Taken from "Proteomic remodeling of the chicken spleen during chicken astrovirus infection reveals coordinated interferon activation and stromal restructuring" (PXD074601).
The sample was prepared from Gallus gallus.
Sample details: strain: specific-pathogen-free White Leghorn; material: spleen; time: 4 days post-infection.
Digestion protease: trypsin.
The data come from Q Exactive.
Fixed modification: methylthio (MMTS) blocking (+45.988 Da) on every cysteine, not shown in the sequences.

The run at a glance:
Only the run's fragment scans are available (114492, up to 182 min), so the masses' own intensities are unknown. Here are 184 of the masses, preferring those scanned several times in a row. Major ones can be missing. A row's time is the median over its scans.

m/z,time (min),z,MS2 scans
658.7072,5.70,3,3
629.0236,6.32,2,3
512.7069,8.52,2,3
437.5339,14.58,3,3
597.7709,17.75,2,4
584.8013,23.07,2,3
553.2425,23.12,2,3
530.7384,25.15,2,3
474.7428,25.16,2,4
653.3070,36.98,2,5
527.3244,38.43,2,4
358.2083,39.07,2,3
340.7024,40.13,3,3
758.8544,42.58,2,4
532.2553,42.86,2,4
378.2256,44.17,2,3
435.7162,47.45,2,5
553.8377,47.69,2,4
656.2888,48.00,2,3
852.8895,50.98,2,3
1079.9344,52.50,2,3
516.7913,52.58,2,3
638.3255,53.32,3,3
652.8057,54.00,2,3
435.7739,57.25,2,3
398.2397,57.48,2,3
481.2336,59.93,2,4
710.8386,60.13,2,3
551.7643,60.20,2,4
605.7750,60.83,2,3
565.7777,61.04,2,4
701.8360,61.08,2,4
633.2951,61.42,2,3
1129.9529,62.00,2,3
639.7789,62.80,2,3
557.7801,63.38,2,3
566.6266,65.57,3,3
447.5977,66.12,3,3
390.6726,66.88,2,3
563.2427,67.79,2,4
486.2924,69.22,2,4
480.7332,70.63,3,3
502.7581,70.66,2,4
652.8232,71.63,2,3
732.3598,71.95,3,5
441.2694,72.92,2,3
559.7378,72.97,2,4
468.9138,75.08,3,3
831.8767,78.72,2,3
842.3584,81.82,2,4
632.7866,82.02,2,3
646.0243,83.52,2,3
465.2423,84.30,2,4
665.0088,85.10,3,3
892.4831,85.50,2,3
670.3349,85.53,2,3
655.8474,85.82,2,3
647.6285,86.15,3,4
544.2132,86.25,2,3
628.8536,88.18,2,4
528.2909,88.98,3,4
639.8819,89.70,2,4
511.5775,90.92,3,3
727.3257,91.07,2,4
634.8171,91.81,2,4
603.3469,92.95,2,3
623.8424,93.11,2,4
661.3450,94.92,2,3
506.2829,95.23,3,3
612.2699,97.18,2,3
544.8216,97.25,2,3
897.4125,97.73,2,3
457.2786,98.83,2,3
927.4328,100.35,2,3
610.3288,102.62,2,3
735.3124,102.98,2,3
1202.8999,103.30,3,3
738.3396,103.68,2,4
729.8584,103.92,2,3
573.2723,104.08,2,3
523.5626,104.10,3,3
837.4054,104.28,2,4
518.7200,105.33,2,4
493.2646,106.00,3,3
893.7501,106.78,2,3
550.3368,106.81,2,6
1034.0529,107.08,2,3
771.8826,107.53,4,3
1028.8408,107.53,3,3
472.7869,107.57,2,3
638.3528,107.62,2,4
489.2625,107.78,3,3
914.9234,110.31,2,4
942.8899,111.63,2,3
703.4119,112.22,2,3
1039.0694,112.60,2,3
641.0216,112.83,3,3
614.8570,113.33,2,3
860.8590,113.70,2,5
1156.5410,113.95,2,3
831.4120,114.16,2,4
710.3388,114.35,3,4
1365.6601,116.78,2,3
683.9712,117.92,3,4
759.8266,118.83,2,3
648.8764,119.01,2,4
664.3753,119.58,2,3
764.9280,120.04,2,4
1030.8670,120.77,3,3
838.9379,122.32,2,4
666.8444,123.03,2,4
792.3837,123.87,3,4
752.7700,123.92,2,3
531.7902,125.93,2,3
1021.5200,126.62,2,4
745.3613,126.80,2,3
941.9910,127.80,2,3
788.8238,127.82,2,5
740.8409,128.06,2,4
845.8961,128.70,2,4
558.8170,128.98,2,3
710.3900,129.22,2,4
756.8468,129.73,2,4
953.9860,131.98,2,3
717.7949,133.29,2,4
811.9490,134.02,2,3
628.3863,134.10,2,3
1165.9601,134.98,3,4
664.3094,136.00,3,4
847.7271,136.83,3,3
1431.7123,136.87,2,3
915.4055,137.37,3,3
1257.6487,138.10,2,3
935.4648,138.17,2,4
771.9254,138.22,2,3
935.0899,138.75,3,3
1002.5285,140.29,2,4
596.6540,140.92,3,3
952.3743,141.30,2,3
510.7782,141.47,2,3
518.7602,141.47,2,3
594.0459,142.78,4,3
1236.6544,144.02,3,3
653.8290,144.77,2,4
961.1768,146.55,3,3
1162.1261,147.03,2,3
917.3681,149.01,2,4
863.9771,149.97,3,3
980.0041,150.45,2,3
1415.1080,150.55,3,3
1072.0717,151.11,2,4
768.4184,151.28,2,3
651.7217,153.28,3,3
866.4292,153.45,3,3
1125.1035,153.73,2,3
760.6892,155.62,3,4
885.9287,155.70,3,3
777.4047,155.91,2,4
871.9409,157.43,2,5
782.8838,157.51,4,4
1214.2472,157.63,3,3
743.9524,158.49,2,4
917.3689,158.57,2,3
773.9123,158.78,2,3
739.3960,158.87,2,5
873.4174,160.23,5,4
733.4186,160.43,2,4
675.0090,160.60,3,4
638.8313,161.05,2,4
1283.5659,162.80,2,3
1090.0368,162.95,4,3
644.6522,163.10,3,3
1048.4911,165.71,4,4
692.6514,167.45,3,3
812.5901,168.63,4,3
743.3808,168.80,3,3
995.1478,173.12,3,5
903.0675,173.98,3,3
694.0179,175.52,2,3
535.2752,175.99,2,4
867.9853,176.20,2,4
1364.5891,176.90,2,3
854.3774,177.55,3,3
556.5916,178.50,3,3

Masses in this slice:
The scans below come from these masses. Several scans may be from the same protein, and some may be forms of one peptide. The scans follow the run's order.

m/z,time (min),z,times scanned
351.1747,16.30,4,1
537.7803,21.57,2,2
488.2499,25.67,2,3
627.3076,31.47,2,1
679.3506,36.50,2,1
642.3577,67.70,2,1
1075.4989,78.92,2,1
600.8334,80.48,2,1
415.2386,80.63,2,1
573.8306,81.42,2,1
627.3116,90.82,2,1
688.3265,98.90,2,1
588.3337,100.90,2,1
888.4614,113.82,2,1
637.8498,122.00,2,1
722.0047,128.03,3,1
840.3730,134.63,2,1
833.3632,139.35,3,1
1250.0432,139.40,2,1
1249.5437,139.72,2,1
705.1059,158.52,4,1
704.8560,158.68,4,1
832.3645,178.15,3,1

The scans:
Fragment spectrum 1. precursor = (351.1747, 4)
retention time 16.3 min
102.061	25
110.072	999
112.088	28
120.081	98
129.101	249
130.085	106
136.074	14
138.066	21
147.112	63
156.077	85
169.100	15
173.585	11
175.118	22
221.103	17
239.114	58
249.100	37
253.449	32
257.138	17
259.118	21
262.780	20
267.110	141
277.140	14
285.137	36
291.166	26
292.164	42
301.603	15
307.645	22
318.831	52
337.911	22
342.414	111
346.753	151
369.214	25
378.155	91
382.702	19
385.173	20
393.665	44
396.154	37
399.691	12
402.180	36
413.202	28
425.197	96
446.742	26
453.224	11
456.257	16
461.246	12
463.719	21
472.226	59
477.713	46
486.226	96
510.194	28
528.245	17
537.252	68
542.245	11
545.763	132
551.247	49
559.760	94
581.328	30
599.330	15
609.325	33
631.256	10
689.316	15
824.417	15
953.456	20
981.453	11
Peptide call: HEENHRPAFHK
Match confidence: near certain
Protein: Aspartyl aminopeptidase (DNPEP, A0A8V0ZCX8)
Interpreted peaks: y1 147.112 | y5 599.330 | y7^2 446.742 | b2 267.110 | b3 396.154 | b4 510.194 | b6^2 402.180 | b8^2 486.226 | b9^2 559.760 | y1-18 129.101 | y1-17 130.085 | b2-18 249.100 | b6-17^2 393.665 | b8-17^2 477.713 | b9-17^2 551.247 | a2 239.114 | int(FH-28) 257.138 | int(FH) 285.137 | int(PAFH) 453.224 | int(ENHR) 537.252 | Imm-H 110.072 | Imm-R-17 112.088 | Imm-F 120.081

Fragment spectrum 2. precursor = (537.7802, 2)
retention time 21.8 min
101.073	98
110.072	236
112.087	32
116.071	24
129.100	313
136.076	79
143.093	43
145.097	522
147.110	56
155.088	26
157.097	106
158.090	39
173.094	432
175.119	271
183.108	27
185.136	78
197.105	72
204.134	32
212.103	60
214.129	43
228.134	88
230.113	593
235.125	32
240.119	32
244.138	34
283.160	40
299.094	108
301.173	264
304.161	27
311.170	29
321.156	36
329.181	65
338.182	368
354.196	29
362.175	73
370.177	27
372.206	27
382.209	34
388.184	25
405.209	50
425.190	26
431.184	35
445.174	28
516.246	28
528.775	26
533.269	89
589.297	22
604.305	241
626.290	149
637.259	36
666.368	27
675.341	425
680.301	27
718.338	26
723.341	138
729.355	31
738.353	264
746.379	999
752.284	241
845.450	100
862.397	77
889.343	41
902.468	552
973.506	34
Peptide call: TAGVAAAQTER
Match confidence: near certain
Protein: Aspartyl aminopeptidase (DNPEP, A0A8V0ZCX8)
Interpreted peaks: y1 175.119 | y2 304.161 | y3 405.209 | y4 533.269 | y5 604.305 | y6 675.341 | y7 746.379 | y8 845.450 | y9 902.468 | y10 973.506 | b2 173.094 | b3 230.113 | b4 329.181 | y3-17 388.184 | y4-17 516.246 | y7-17 729.355 | b3-18 212.103 | b4-18 311.170 | b5-18 382.209 | a2 145.097 | parent-18^2 528.775 | int(GV-28) 129.100 | int(GV) 157.097 | int(AGV) 228.134 | Imm-R-17 112.087

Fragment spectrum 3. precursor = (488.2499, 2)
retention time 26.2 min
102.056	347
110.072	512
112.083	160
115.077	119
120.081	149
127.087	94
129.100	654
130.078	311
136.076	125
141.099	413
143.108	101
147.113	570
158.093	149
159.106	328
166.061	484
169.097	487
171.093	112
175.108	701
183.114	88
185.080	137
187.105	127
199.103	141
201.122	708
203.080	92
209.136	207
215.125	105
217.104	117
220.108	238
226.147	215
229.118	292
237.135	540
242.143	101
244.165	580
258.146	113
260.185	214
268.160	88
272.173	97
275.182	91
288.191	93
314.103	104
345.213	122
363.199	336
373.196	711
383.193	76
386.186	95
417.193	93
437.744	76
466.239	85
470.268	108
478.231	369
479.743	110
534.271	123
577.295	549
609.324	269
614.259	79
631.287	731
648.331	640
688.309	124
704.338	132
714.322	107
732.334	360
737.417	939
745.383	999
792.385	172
Peptide call: RMEVDTPK
Match confidence: near certain
Protein: GTP-binding protein 4 (GTPBP4, A0A8V0XI23)
Interpreted peaks: y1 147.113 | y2 244.165 | y3 345.213 | b3 417.193 | b5 631.287 | b6 732.334 | b5-17 614.259 | b6-18 714.322 | a6 704.338 | Imm-E 102.056
Probably co-isolated: VEPAVDTSR (2+, m/z 487.25): b2 229.118 | y3 363.199 | y5 577.295 | y6 648.331 | y7 745.383

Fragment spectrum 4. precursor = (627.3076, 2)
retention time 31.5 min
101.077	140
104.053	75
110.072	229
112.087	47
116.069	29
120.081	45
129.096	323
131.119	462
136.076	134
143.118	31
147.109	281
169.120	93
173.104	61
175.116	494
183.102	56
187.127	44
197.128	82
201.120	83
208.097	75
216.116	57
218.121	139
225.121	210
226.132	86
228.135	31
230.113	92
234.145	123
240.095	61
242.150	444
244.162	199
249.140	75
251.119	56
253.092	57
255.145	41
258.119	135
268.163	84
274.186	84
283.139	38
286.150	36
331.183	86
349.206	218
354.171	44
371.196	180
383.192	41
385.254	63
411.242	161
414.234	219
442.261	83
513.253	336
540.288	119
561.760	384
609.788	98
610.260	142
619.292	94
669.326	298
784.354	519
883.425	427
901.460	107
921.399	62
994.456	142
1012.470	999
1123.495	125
Peptide call: LQEVDEEHVR
Match confidence: near certain
Protein: Maestro heat like repeat family member 1 (LOC101749352, A0A8V0YAY2)
Interpreted peaks: y1 175.116 | y2 274.186 | y3 411.242 | y4 540.288 | y5 669.326 | y6 784.354 | y7 883.425 | y8 1012.470 | b2 242.150 | b3 371.196 | y8-18 994.456 | y9-17 1123.495 | y9-18^2 561.760 | b2-17 225.121 | b3-17 354.171 | Imm-H 110.072 | Imm-R-17 112.087

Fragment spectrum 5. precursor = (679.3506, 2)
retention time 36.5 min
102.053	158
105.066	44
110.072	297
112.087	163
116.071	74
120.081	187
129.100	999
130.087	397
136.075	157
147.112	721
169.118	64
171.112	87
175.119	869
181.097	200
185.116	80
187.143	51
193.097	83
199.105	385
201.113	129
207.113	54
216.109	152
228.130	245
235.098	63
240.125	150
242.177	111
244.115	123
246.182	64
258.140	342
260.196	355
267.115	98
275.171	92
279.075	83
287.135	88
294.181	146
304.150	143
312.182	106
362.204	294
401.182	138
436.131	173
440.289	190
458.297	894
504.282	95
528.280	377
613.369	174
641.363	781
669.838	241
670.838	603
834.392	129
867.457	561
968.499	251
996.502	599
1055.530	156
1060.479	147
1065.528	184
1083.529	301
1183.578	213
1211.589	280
Peptide call: RIEELPEESQK
Match confidence: near certain
Protein: GTP-binding protein 4 (GTPBP4, A0A8V0XI23)
Interpreted peaks: y1 147.112 | y2 275.171 | y3 362.204 | b4 528.280 | b5 641.363 | b7 867.457 | b8 996.502 | b9 1083.529 | b10 1211.589 | y1-17 130.087 | y10-18 1183.578 | b5-18^2 312.182 | b9-18 1065.528 | a5 613.369 | a8 968.499 | a9 1055.530 | parent-17^2 670.838 | Imm-R-17 112.087

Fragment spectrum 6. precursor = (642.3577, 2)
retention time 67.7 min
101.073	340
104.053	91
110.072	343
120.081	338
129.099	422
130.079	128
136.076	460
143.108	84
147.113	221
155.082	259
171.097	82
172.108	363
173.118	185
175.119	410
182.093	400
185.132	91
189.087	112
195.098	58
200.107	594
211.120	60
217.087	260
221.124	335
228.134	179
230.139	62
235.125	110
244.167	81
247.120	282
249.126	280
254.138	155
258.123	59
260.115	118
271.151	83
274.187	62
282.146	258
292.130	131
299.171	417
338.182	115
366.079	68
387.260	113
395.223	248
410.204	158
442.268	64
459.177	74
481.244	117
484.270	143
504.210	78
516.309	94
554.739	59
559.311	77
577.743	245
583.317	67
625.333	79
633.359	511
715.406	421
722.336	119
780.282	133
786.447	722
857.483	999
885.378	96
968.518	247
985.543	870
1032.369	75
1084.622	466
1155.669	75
Peptide call: QAVQAAAQELVR
Match confidence: near certain
Protein: Aspartyl aminopeptidase (DNPEP, A0A8V0ZCX8)
Interpreted peaks: y1 175.119 | y2 274.187 | y4 516.309 | y6 715.406 | y7 786.447 | y8 857.483 | y9 985.543 | y10 1084.622 | b2 200.107 | b3 299.171 | y9-17 968.518 | y9-18^2 484.270 | b2-18 182.093 | b3-17 282.146 | b4-17 410.204 | b5-17 481.244 | a2 172.108 | parent-18^2 633.359 | int(VQ) 228.134

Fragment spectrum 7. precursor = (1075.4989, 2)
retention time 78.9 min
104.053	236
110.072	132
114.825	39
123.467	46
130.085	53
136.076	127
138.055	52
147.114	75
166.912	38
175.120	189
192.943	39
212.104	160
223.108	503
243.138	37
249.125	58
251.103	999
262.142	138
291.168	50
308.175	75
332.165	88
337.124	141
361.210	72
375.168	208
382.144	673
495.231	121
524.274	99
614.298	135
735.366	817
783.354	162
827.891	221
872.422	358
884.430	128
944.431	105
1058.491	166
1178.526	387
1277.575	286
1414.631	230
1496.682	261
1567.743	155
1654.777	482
Peptide call: SYMISADMAHAVHPNYVDK selected as M+1
Match confidence: near certain
Protein: Aspartyl aminopeptidase (DNPEP, A0A8V0ZCX8)
Interpreted peaks: y1 147.114 | y2 262.142 | y3 361.210 | y4 524.274 | y6 735.366 | y7 872.422 | y13 1496.682 | y14 1567.743 | y15 1654.777 | y15^2 827.891 | y16^2 884.430 | b2 251.103 | b3 382.144 | b4 495.231 | b12 1277.575 | b13 1414.631 | b17^2 944.431 | y1-17 130.085 | a2 223.108 | int(PN) 212.104 | int(HAV) 308.175 | int(MIS) 332.165 | int(PNY) 375.168 | Imm-M 104.053 | Imm-H 110.072 | Imm-Y 136.076

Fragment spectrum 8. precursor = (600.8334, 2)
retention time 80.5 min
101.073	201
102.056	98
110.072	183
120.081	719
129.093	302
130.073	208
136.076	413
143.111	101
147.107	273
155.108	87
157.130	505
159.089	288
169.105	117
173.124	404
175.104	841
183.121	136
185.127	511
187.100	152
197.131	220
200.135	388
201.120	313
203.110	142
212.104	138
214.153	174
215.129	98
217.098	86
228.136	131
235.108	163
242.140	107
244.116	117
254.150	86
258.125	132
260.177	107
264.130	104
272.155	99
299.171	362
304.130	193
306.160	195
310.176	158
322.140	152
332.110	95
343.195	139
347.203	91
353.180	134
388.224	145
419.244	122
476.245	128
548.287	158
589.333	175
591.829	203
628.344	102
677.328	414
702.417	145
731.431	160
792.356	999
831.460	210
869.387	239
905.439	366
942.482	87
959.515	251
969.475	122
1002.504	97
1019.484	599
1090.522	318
Peptide call: QLQELLETAR
Match confidence: very likely
Protein: Maestro heat like repeat family member 1 (LOC101749352, A0A8V0YAY2)
Interpreted peaks: y3 347.203 | y4 476.245 | y5 589.333 | y6 702.417 | y7 831.460 | y8 959.515 | y6-17^2 343.195 | y8-17 942.482 | b3-17 353.180 | a1 101.073 | a2 214.153 | parent-18^2 591.829 | Imm-E 102.056

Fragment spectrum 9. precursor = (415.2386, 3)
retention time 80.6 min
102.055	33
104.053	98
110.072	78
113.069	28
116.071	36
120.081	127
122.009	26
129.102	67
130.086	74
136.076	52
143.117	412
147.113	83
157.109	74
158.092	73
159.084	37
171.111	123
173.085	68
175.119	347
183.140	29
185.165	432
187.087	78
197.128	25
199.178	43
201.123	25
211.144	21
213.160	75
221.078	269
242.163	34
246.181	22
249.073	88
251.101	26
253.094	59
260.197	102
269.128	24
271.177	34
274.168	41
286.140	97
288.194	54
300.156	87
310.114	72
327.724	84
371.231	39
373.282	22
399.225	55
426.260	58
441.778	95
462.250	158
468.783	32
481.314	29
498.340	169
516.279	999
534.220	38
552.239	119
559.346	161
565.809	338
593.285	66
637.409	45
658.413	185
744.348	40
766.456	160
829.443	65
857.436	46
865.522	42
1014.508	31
Peptide call: LVCVERPILR
Match confidence: near certain
Protein: Aspartyl aminopeptidase (DNPEP, A0A8V0ZCX8)
Interpreted peaks: y1 175.119 | y4 498.340 | y5^2 327.724 | y7^2 441.778 | y8^2 516.279 | y9^2 565.809 | b2 213.160 | y1-18 157.109 | y1-17 158.092 | y2-17 271.177 | y4-17 481.314 | y5-17 637.409 | y6-17 766.456 | y7-17 865.522 | a2 185.165 | int(PI) 211.144 | int(VC-28) 221.078 | int(VC) 249.073 | int(CVER) 534.220 | Imm-E 102.055

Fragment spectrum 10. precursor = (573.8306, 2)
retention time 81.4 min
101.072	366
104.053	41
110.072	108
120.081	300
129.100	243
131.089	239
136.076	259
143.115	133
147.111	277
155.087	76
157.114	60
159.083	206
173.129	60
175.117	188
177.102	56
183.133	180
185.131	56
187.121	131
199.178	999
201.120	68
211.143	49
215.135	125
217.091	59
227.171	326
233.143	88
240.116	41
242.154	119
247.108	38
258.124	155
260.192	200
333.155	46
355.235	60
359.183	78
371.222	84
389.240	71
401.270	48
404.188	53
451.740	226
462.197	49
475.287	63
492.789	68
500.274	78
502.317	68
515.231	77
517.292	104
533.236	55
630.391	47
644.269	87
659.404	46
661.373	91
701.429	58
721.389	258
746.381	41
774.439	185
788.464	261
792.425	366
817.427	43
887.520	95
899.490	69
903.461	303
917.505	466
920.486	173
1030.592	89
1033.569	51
Peptide call: LLQAGFQELK
Match confidence: near certain
Protein: Aspartyl aminopeptidase (DNPEP, A0A8V0ZCX8)
Interpreted peaks: y1 147.111 | y2 260.192 | y3 389.240 | y4 517.292 | y6 721.389 | y7 792.425 | y8 920.486 | y9 1033.569 | b2 227.171 | b3 355.235 | y4-17 500.274 | y8-17 903.461 | y8-18^2 451.740 | a2 199.178 | int(GFQ) 333.155 | int(GFQE) 462.197 | Imm-Q 101.072 | Imm-F 120.081

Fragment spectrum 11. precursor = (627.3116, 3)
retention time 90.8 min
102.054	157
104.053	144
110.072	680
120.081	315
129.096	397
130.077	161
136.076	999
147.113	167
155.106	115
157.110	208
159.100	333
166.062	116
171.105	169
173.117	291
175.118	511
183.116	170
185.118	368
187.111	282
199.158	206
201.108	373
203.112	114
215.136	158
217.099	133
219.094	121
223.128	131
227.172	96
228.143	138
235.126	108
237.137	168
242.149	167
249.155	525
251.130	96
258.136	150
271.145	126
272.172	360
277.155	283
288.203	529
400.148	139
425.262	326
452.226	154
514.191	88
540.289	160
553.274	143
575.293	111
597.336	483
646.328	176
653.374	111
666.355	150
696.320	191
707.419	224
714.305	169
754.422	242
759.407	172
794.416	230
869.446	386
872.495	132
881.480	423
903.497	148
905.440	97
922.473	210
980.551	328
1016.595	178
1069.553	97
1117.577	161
Peptide call: CLHGGLSPSIDTLDHIR
Match confidence: near certain
Protein: Serine/threonine-protein phosphatase 2A catalytic subunit alpha isoform (PPP2CA, P48463)
Interpreted peaks: y1 175.118 | y2 288.203 | y3 425.262 | y4 540.289 | y5 653.374 | y6 754.422 | y7 869.446 | b3 400.148 | b5 514.191 | b7 714.305 | y1-18 157.110 | y10-17^2 575.293 | Imm-H 110.072

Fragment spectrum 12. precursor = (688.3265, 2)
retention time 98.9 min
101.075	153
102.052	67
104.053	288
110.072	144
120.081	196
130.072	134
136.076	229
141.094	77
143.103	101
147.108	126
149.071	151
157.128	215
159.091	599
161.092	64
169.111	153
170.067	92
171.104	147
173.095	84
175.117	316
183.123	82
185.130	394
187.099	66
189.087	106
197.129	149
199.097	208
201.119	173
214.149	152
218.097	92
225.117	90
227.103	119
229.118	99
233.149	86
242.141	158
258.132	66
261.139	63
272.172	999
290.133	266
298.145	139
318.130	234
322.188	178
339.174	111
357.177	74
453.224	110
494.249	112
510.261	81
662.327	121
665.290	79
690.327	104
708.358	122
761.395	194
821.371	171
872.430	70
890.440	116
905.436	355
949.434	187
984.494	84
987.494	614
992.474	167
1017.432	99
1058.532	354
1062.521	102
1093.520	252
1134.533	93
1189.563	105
Peptide call: unidentified

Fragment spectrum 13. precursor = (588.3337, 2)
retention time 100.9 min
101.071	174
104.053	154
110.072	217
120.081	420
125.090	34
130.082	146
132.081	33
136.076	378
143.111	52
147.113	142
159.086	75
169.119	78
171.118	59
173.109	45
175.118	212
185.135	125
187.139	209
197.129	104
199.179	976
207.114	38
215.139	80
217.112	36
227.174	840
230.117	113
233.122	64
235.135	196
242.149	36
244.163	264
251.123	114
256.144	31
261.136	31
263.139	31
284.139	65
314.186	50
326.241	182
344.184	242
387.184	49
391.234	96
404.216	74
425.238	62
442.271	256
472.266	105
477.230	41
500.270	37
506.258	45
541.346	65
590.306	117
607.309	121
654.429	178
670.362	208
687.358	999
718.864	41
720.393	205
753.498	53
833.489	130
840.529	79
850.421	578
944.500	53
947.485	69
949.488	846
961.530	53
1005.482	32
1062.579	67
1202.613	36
Peptide call: LTQILTDFPK
Match confidence: very likely
Protein: GTP-binding protein 4 (GTPBP4, A0A8V0XI23)
Interpreted peaks: y1 147.113 | y2 244.163 | y3 391.234 | y4 506.258 | y5 607.309 | y6 720.393 | y7 833.489 | y8 961.530 | y9 1062.579 | b2 215.139 | y8-17 944.500 | y8-18^2 472.266 | b2-18 197.129 | Imm-Q 101.071 | Imm-F 120.081

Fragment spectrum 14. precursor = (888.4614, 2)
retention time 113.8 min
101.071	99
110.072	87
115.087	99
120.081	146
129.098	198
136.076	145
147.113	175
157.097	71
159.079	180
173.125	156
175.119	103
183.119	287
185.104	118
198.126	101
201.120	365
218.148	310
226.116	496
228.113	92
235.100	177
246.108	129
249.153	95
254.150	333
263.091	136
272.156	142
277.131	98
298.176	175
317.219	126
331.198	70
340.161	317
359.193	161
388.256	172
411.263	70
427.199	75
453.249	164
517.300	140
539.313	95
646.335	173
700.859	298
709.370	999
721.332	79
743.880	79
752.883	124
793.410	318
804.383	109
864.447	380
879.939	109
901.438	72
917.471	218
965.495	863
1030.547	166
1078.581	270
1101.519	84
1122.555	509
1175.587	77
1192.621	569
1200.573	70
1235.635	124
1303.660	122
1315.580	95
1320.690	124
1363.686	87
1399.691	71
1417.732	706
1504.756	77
Peptide call: ISASPQNLTAFEEAVAK
Match confidence: near certain
Protein: Aspartyl aminopeptidase (DNPEP, A0A8V0ZCX8)
Interpreted peaks: y1 147.113 | y2 218.148 | y3 317.219 | y4 388.256 | y5 517.300 | y6 646.335 | y7 793.410 | y8 864.447 | y9 965.495 | y10 1078.581 | y11 1192.621 | y12 1320.690 | y13 1417.732 | y13^2 709.370 | y14 1504.756 | y14^2 752.883 | b4 359.193 | y11-17 1175.587 | y12-17 1303.660 | y13-17^2 700.859 | y14-18^2 743.880 | b3-18 254.150 | a4 331.198 | int(SAS) 246.108 | int(PQN) 340.161 | int(PQNL) 453.249 | Imm-Q 101.071 | Imm-F 120.081

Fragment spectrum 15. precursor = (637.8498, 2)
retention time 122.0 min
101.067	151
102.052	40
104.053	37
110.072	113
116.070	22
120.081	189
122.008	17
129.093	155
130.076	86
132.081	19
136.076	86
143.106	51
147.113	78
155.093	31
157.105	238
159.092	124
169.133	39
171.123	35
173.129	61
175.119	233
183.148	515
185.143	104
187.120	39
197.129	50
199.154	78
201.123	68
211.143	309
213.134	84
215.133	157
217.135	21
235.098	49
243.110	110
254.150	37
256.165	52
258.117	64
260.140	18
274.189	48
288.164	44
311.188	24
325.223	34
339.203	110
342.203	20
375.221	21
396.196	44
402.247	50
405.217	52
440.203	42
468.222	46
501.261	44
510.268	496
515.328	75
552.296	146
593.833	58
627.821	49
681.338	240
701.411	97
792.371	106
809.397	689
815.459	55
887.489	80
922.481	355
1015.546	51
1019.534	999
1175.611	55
Peptide call: VGVPLQEFMVR
Match confidence: near certain
Protein: Aspartyl aminopeptidase (DNPEP, A0A8V0ZCX8)
Interpreted peaks: y1 175.119 | y2 274.189 | y4 552.296 | y5 681.338 | y6 809.397 | y7 922.481 | y8 1019.534 | y8^2 510.268 | b3 256.165 | y6-17 792.371 | y6-18^2 396.196 | y8-18^2 501.261 | int(VP-28) 169.133 | int(PL-28) 183.148 | int(VP) 197.129 | int(PL) 211.143 | int(GVP) 254.150 | int(PLQ) 339.203 | Imm-M 104.053 | Imm-F 120.081

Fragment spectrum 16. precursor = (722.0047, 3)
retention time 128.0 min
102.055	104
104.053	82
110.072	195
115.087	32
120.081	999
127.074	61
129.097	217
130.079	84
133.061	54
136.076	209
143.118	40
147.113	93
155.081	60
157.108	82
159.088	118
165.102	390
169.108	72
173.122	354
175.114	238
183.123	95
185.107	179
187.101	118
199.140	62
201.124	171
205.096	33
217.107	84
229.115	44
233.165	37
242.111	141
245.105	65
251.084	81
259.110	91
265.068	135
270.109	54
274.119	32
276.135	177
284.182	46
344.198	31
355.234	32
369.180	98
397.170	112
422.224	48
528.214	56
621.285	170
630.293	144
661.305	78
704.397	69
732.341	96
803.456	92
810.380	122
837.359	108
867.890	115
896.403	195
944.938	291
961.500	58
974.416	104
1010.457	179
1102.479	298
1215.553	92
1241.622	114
Peptide call: FQPGN[+0.9840]GFSLLGAHTDSPCLR
Match confidence: very likely
Protein: Aspartyl aminopeptidase (DNPEP, A0A8V0ZCX8)
Interpreted peaks: y5 621.285 | y7 837.359 | y8 974.416 | y10 1102.479 | y11 1215.553 | y15^2 810.380 | y16^2 867.890 | y17^2 896.403 | y18^2 944.938 | y18^3 630.293 | b2 276.135 | y1-18 157.108 | b2-17 259.110 | b5-17 528.214 | int(PGN[+0.9840]) 270.109 | int(LLGA) 355.234 | Imm-H 110.072 | Imm-F 120.081

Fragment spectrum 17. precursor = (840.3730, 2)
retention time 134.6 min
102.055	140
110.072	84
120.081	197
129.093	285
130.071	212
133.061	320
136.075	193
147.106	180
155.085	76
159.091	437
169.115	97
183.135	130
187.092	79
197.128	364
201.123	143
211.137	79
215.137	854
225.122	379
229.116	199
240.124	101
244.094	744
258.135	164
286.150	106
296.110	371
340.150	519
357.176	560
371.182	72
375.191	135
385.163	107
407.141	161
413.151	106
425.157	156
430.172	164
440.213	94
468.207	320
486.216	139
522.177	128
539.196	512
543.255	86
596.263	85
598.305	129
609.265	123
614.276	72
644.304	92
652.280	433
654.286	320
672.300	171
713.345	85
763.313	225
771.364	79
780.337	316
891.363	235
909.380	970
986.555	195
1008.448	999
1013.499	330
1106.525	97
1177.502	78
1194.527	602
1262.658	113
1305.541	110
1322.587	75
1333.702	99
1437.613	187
Peptide call: ELDQWVEQLNECK
Match confidence: near certain
Protein: a variant or close relative of Serine/threonine-protein phosphatase 2A catalytic subunit alpha isoform (PPP2CA, P48463)
Interpreted peaks: y2 296.110 | y3 425.157 | y4 539.196 | y5 652.280 | y6 780.337 | y7 909.380 | y8 1008.448 | y9 1194.527 | y10 1322.587 | y11 1437.613 | b4 486.216 | b5 672.300 | b6 771.364 | y3-18 407.141 | y6-17 763.313 | y7-18 891.363 | y9-17 1177.502 | b2-18 225.122 | b3-18 340.150 | b4-18 468.207 | b5-18 654.286 | a1 102.055 | a2 215.137 | a5 644.304 | int(LD-28) 201.123 | int(LD) 229.116 | int(DQ) 244.094 | int(LDQ) 357.176 | int(DQW) 430.172 | int(LDQW) 543.255 | Imm-W 159.091

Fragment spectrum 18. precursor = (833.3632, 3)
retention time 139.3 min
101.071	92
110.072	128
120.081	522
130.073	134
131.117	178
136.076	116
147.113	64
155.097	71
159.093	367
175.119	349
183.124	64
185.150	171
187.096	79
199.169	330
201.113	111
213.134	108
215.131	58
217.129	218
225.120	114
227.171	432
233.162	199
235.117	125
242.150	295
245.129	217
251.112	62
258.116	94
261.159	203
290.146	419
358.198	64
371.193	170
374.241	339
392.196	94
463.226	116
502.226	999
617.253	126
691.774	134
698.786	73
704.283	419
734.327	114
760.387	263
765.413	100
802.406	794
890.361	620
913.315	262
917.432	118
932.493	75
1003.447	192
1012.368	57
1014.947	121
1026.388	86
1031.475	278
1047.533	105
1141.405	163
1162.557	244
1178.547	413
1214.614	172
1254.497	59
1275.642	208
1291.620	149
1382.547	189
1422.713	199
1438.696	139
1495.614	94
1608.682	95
Peptide call: LQEVPHEGPMCDLLWSDPDDR
Match confidence: near certain
Protein: Serine/threonine-protein phosphatase 2A catalytic subunit alpha isoform (PPP2CA, P48463)
Interpreted peaks: y1 175.119 | y2 290.146 | y4 502.226 | y5 617.253 | y6 704.283 | y7 890.361 | y8 1003.447 | b2 242.150 | b3 371.193 | b12 1382.547 | b12^2 691.774 | b2-17 225.120 | int(EVPH) 463.226 | Imm-Q 101.071 | Imm-H 110.072 | Imm-W 159.093
Probably co-isolated: FPFLDDEETIATLR (2+, m/z 833.92): b2 245.129 | b3 392.196 | y9 1047.533 | y10 1162.557 | y11 1275.642 | y12 1422.713

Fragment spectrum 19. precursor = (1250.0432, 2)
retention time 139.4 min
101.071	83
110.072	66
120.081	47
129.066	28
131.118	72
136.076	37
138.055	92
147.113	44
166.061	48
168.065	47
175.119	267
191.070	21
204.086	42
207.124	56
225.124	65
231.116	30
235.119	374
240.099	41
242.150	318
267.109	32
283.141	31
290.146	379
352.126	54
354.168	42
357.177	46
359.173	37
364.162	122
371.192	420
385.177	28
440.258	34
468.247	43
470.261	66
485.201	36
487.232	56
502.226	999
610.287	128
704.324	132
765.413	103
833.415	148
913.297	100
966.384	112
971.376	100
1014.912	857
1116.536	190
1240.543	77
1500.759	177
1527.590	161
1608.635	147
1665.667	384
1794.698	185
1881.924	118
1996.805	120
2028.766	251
Peptide call: LQEVPHEGPMCDLLWSDPDDR selected as M+1
Match confidence: near certain
Protein: Serine/threonine-protein phosphatase 2A catalytic subunit alpha isoform (PPP2CA, P48463)
Interpreted peaks: y1 175.119 | y2 290.146 | y4 502.226 | y9 1116.536 | y13 1608.635 | y14 1665.667 | y15 1794.698 | y16^2 966.384 | y17^2 1014.912 | b2 242.150 | b3 371.192 | b4 470.261 | b7 833.415 | y4-17 485.201 | b2-17 225.124 | b3-17 354.168 | parent-18^2 1240.543 | int(PH-28) 207.124 | int(PH) 235.119 | int(HE) 267.109 | int(QEV) 357.177 | int(PHE) 364.162 | Imm-Q 101.071 | Imm-H 110.072

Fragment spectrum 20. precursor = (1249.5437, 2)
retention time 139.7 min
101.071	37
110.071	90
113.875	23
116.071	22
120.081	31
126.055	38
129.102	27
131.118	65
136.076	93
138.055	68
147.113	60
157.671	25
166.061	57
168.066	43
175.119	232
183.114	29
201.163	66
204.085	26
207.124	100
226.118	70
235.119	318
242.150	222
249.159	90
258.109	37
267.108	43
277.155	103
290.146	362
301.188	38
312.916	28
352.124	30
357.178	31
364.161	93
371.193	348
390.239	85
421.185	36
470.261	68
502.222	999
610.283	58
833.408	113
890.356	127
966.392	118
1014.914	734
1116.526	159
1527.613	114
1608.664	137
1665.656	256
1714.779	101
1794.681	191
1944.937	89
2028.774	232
Same neutral mass as scan 18, in a different charge state and at about the same time. The peaks in common include that scan's b2, b3, y1, y2, y4 and y7.
Peptide call: LQEVPHEGPMCDLLWSDPDDR
Match confidence: near certain
Protein: Serine/threonine-protein phosphatase 2A catalytic subunit alpha isoform (PPP2CA, P48463)
Interpreted peaks: y1 175.119 | y2 290.146 | y4 502.222 | y7 890.356 | y9 1116.526 | y13 1608.664 | y14 1665.656 | y15 1794.681 | y16^2 966.392 | y17^2 1014.914 | b2 242.150 | b3 371.193 | b4 470.261 | b7 833.408 | int(PH-28) 207.124 | int(PH) 235.119 | int(QE) 258.109 | int(HE) 267.108 | int(QEV) 357.178 | int(PHE) 364.161 | int(PHEG) 421.185 | Imm-Q 101.071 | Imm-H 110.071

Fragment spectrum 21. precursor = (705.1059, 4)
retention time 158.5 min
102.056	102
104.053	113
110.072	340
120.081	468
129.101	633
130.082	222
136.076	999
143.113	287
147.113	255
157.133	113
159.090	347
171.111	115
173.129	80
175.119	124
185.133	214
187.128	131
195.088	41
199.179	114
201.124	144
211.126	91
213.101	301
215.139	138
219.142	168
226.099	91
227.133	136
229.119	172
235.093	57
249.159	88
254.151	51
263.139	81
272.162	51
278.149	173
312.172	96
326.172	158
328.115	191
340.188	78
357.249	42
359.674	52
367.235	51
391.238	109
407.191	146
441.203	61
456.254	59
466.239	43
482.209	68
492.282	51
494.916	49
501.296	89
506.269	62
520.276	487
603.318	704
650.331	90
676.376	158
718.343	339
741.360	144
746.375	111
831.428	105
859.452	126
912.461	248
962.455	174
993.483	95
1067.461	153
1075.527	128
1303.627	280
Peptide call: YDKIPEIWQGHNILDYIDPDIMK selected as M+1
Match confidence: near certain
Protein: GTP-binding protein 4 (GTPBP4, A0A8V0XI23)
Interpreted peaks: y1 147.113 | y2 278.149 | y3 391.238 | y4 506.269 | y5 603.318 | y6 718.343 | y6^2 359.674 | y7 831.428 | b3 407.191 | b4 520.276 | b6 746.375 | b7 859.452 | b12^2 741.360 | b16^2 993.483 | y1-18 129.101 | a4 492.282 | int(GH) 195.088 | int(LD-28) 201.124 | int(LD) 229.119 | int(IDP) 326.172 | int(DPD) 328.115 | int(IPE) 340.188 | Imm-E 102.056 | Imm-M 104.053 | Imm-H 110.072 | Imm-Y 136.076 | Imm-W 159.090

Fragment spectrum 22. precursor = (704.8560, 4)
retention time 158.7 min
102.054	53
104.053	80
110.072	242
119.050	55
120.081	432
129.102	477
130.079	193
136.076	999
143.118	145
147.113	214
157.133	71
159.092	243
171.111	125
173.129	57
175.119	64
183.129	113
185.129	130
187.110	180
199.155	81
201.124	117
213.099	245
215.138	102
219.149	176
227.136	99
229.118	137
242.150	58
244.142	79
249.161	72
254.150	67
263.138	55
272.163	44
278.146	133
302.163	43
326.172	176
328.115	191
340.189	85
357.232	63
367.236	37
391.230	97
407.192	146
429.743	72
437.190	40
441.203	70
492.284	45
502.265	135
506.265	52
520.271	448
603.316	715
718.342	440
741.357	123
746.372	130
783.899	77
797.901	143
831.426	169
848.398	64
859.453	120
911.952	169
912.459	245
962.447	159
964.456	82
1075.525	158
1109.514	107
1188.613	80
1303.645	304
Peptide call: YDKIPEIWQGHNILDYIDPDIMK
Match confidence: near certain
Protein: GTP-binding protein 4 (GTPBP4, A0A8V0XI23)
Interpreted peaks: y1 147.113 | y3 391.230 | y4 506.265 | y5 603.316 | y5^2 302.163 | y6 718.342 | y7 831.426 | y9 1109.514 | b3 407.192 | b4 520.271 | b6 746.372 | b7 859.453 | b12^2 741.357 | b13^2 797.901 | b15^2 911.952 | y1-18 129.102 | b4-18 502.265 | a4 492.284 | int(LD-28) 201.124 | int(LD) 229.118 | int(IDP) 326.172 | int(DPD) 328.115 | int(QGHN) 437.190 | Imm-E 102.054 | Imm-M 104.053 | Imm-H 110.072 | Imm-Y 136.076 | Imm-W 159.092 | b15^2 13C 912.459

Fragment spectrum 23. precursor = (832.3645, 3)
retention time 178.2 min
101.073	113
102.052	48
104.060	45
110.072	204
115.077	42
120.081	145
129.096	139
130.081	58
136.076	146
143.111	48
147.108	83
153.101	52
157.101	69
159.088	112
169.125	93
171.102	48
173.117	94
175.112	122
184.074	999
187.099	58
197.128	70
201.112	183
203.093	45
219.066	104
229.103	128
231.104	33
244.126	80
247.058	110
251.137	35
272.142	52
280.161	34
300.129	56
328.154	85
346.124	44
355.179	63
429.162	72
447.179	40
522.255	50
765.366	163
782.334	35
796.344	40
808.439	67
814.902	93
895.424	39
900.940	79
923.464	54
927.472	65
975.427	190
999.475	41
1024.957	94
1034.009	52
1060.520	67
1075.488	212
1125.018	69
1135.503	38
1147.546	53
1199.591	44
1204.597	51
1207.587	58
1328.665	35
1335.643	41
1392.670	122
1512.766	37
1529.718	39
Peptide call: CPVTVCGDVHGQFHDLMELFR
Match confidence: near certain
Protein: Serine/threonine-protein phosphatase 2A catalytic subunit alpha isoform (PPP2CA, P48463)
Interpreted peaks: y6 808.439 | y7 923.464 | y8 1060.520 | y9 1207.587 | y10 1335.643 | y11 1392.670 | y12 1529.718 | y12^2 765.366 | y13^2 814.902 | y15^2 900.940 | y16^2 975.427 | y17^2 1024.957 | y18^2 1075.488 | y19^2 1125.018 | b2 247.058 | b3 346.124 | b4 447.179 | y8-17^2 522.255 | b4-18 429.162 | a2 219.066 | Imm-H 110.072 | Imm-F 120.081

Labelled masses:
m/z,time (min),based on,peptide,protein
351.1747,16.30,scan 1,HEENHRPAFHK,DNPEP
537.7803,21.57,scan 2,TAGVAAAQTER,DNPEP
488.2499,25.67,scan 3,RMEVDTPK,GTPBP4
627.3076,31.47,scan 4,LQEVDEEHVR,Maestro heat like repeat family member 1 (A0A8V0YAY2)
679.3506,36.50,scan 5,RIEELPEESQK,GTPBP4
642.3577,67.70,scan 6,QAVQAAAQELVR,DNPEP
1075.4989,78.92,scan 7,SYMISADMAHAVHPNYVDK selected as M+1,DNPEP
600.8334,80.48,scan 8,QLQELLETAR,Maestro heat like repeat family member 1 (A0A8V0YAY2)
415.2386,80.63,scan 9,LVCVERPILR,DNPEP
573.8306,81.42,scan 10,LLQAGFQELK,DNPEP
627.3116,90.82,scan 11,CLHGGLSPSIDTLDHIR,PPP2CA
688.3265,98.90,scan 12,unknown,-
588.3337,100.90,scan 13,LTQILTDFPK,GTPBP4
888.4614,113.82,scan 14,ISASPQNLTAFEEAVAK,DNPEP
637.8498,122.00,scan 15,VGVPLQEFMVR,DNPEP
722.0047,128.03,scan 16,FQPGN[+0.9840]GFSLLGAHTDSPCLR,DNPEP
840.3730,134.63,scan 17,ELDQWVEQLNECK,a variant or close relative of PPP2CA
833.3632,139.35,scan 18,LQEVPHEGPMCDLLWSDPDDR,PPP2CA
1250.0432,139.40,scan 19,LQEVPHEGPMCDLLWSDPDDR selected as M+1,PPP2CA
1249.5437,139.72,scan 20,LQEVPHEGPMCDLLWSDPDDR,PPP2CA
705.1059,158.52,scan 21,YDKIPEIWQGHNILDYIDPDIMK selected as M+1,GTPBP4
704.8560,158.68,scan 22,YDKIPEIWQGHNILDYIDPDIMK,GTPBP4
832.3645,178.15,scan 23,CPVTVCGDVHGQFHDLMELFR,PPP2CA

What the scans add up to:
- Scans 1, 2, 6, 7, 9, 10, 14, 15 and 16: 9 peptides of Aspartyl aminopeptidase (DNPEP, A0A8V0ZCX8). These scans cover residues 111-122, 141-150, 181-200, 253-262, 307-317, 424-470 and 499-509 of its 576 residues.
- Scans 3, 5, 13, 21 and 22: 4 peptides of GTP-binding protein 4 (GTPBP4, A0A8V0XI23). These scans cover residues 62-71, 295-305, 387-394 and 426-448 of its 723 residues.
- Scans 4 and 8: 2 peptides of Maestro heat like repeat family member 1 (LOC101749352, A0A8V0YAY2). These scans cover residues 830-839 and 1263-1272 of its 1802 residues.
- Scans 11, 17, 18, 19, 20 and 23: 4 peptides of Serine/threonine-protein phosphatase 2A catalytic subunit alpha isoform (PPP2CA, P48463) or of its close relatives.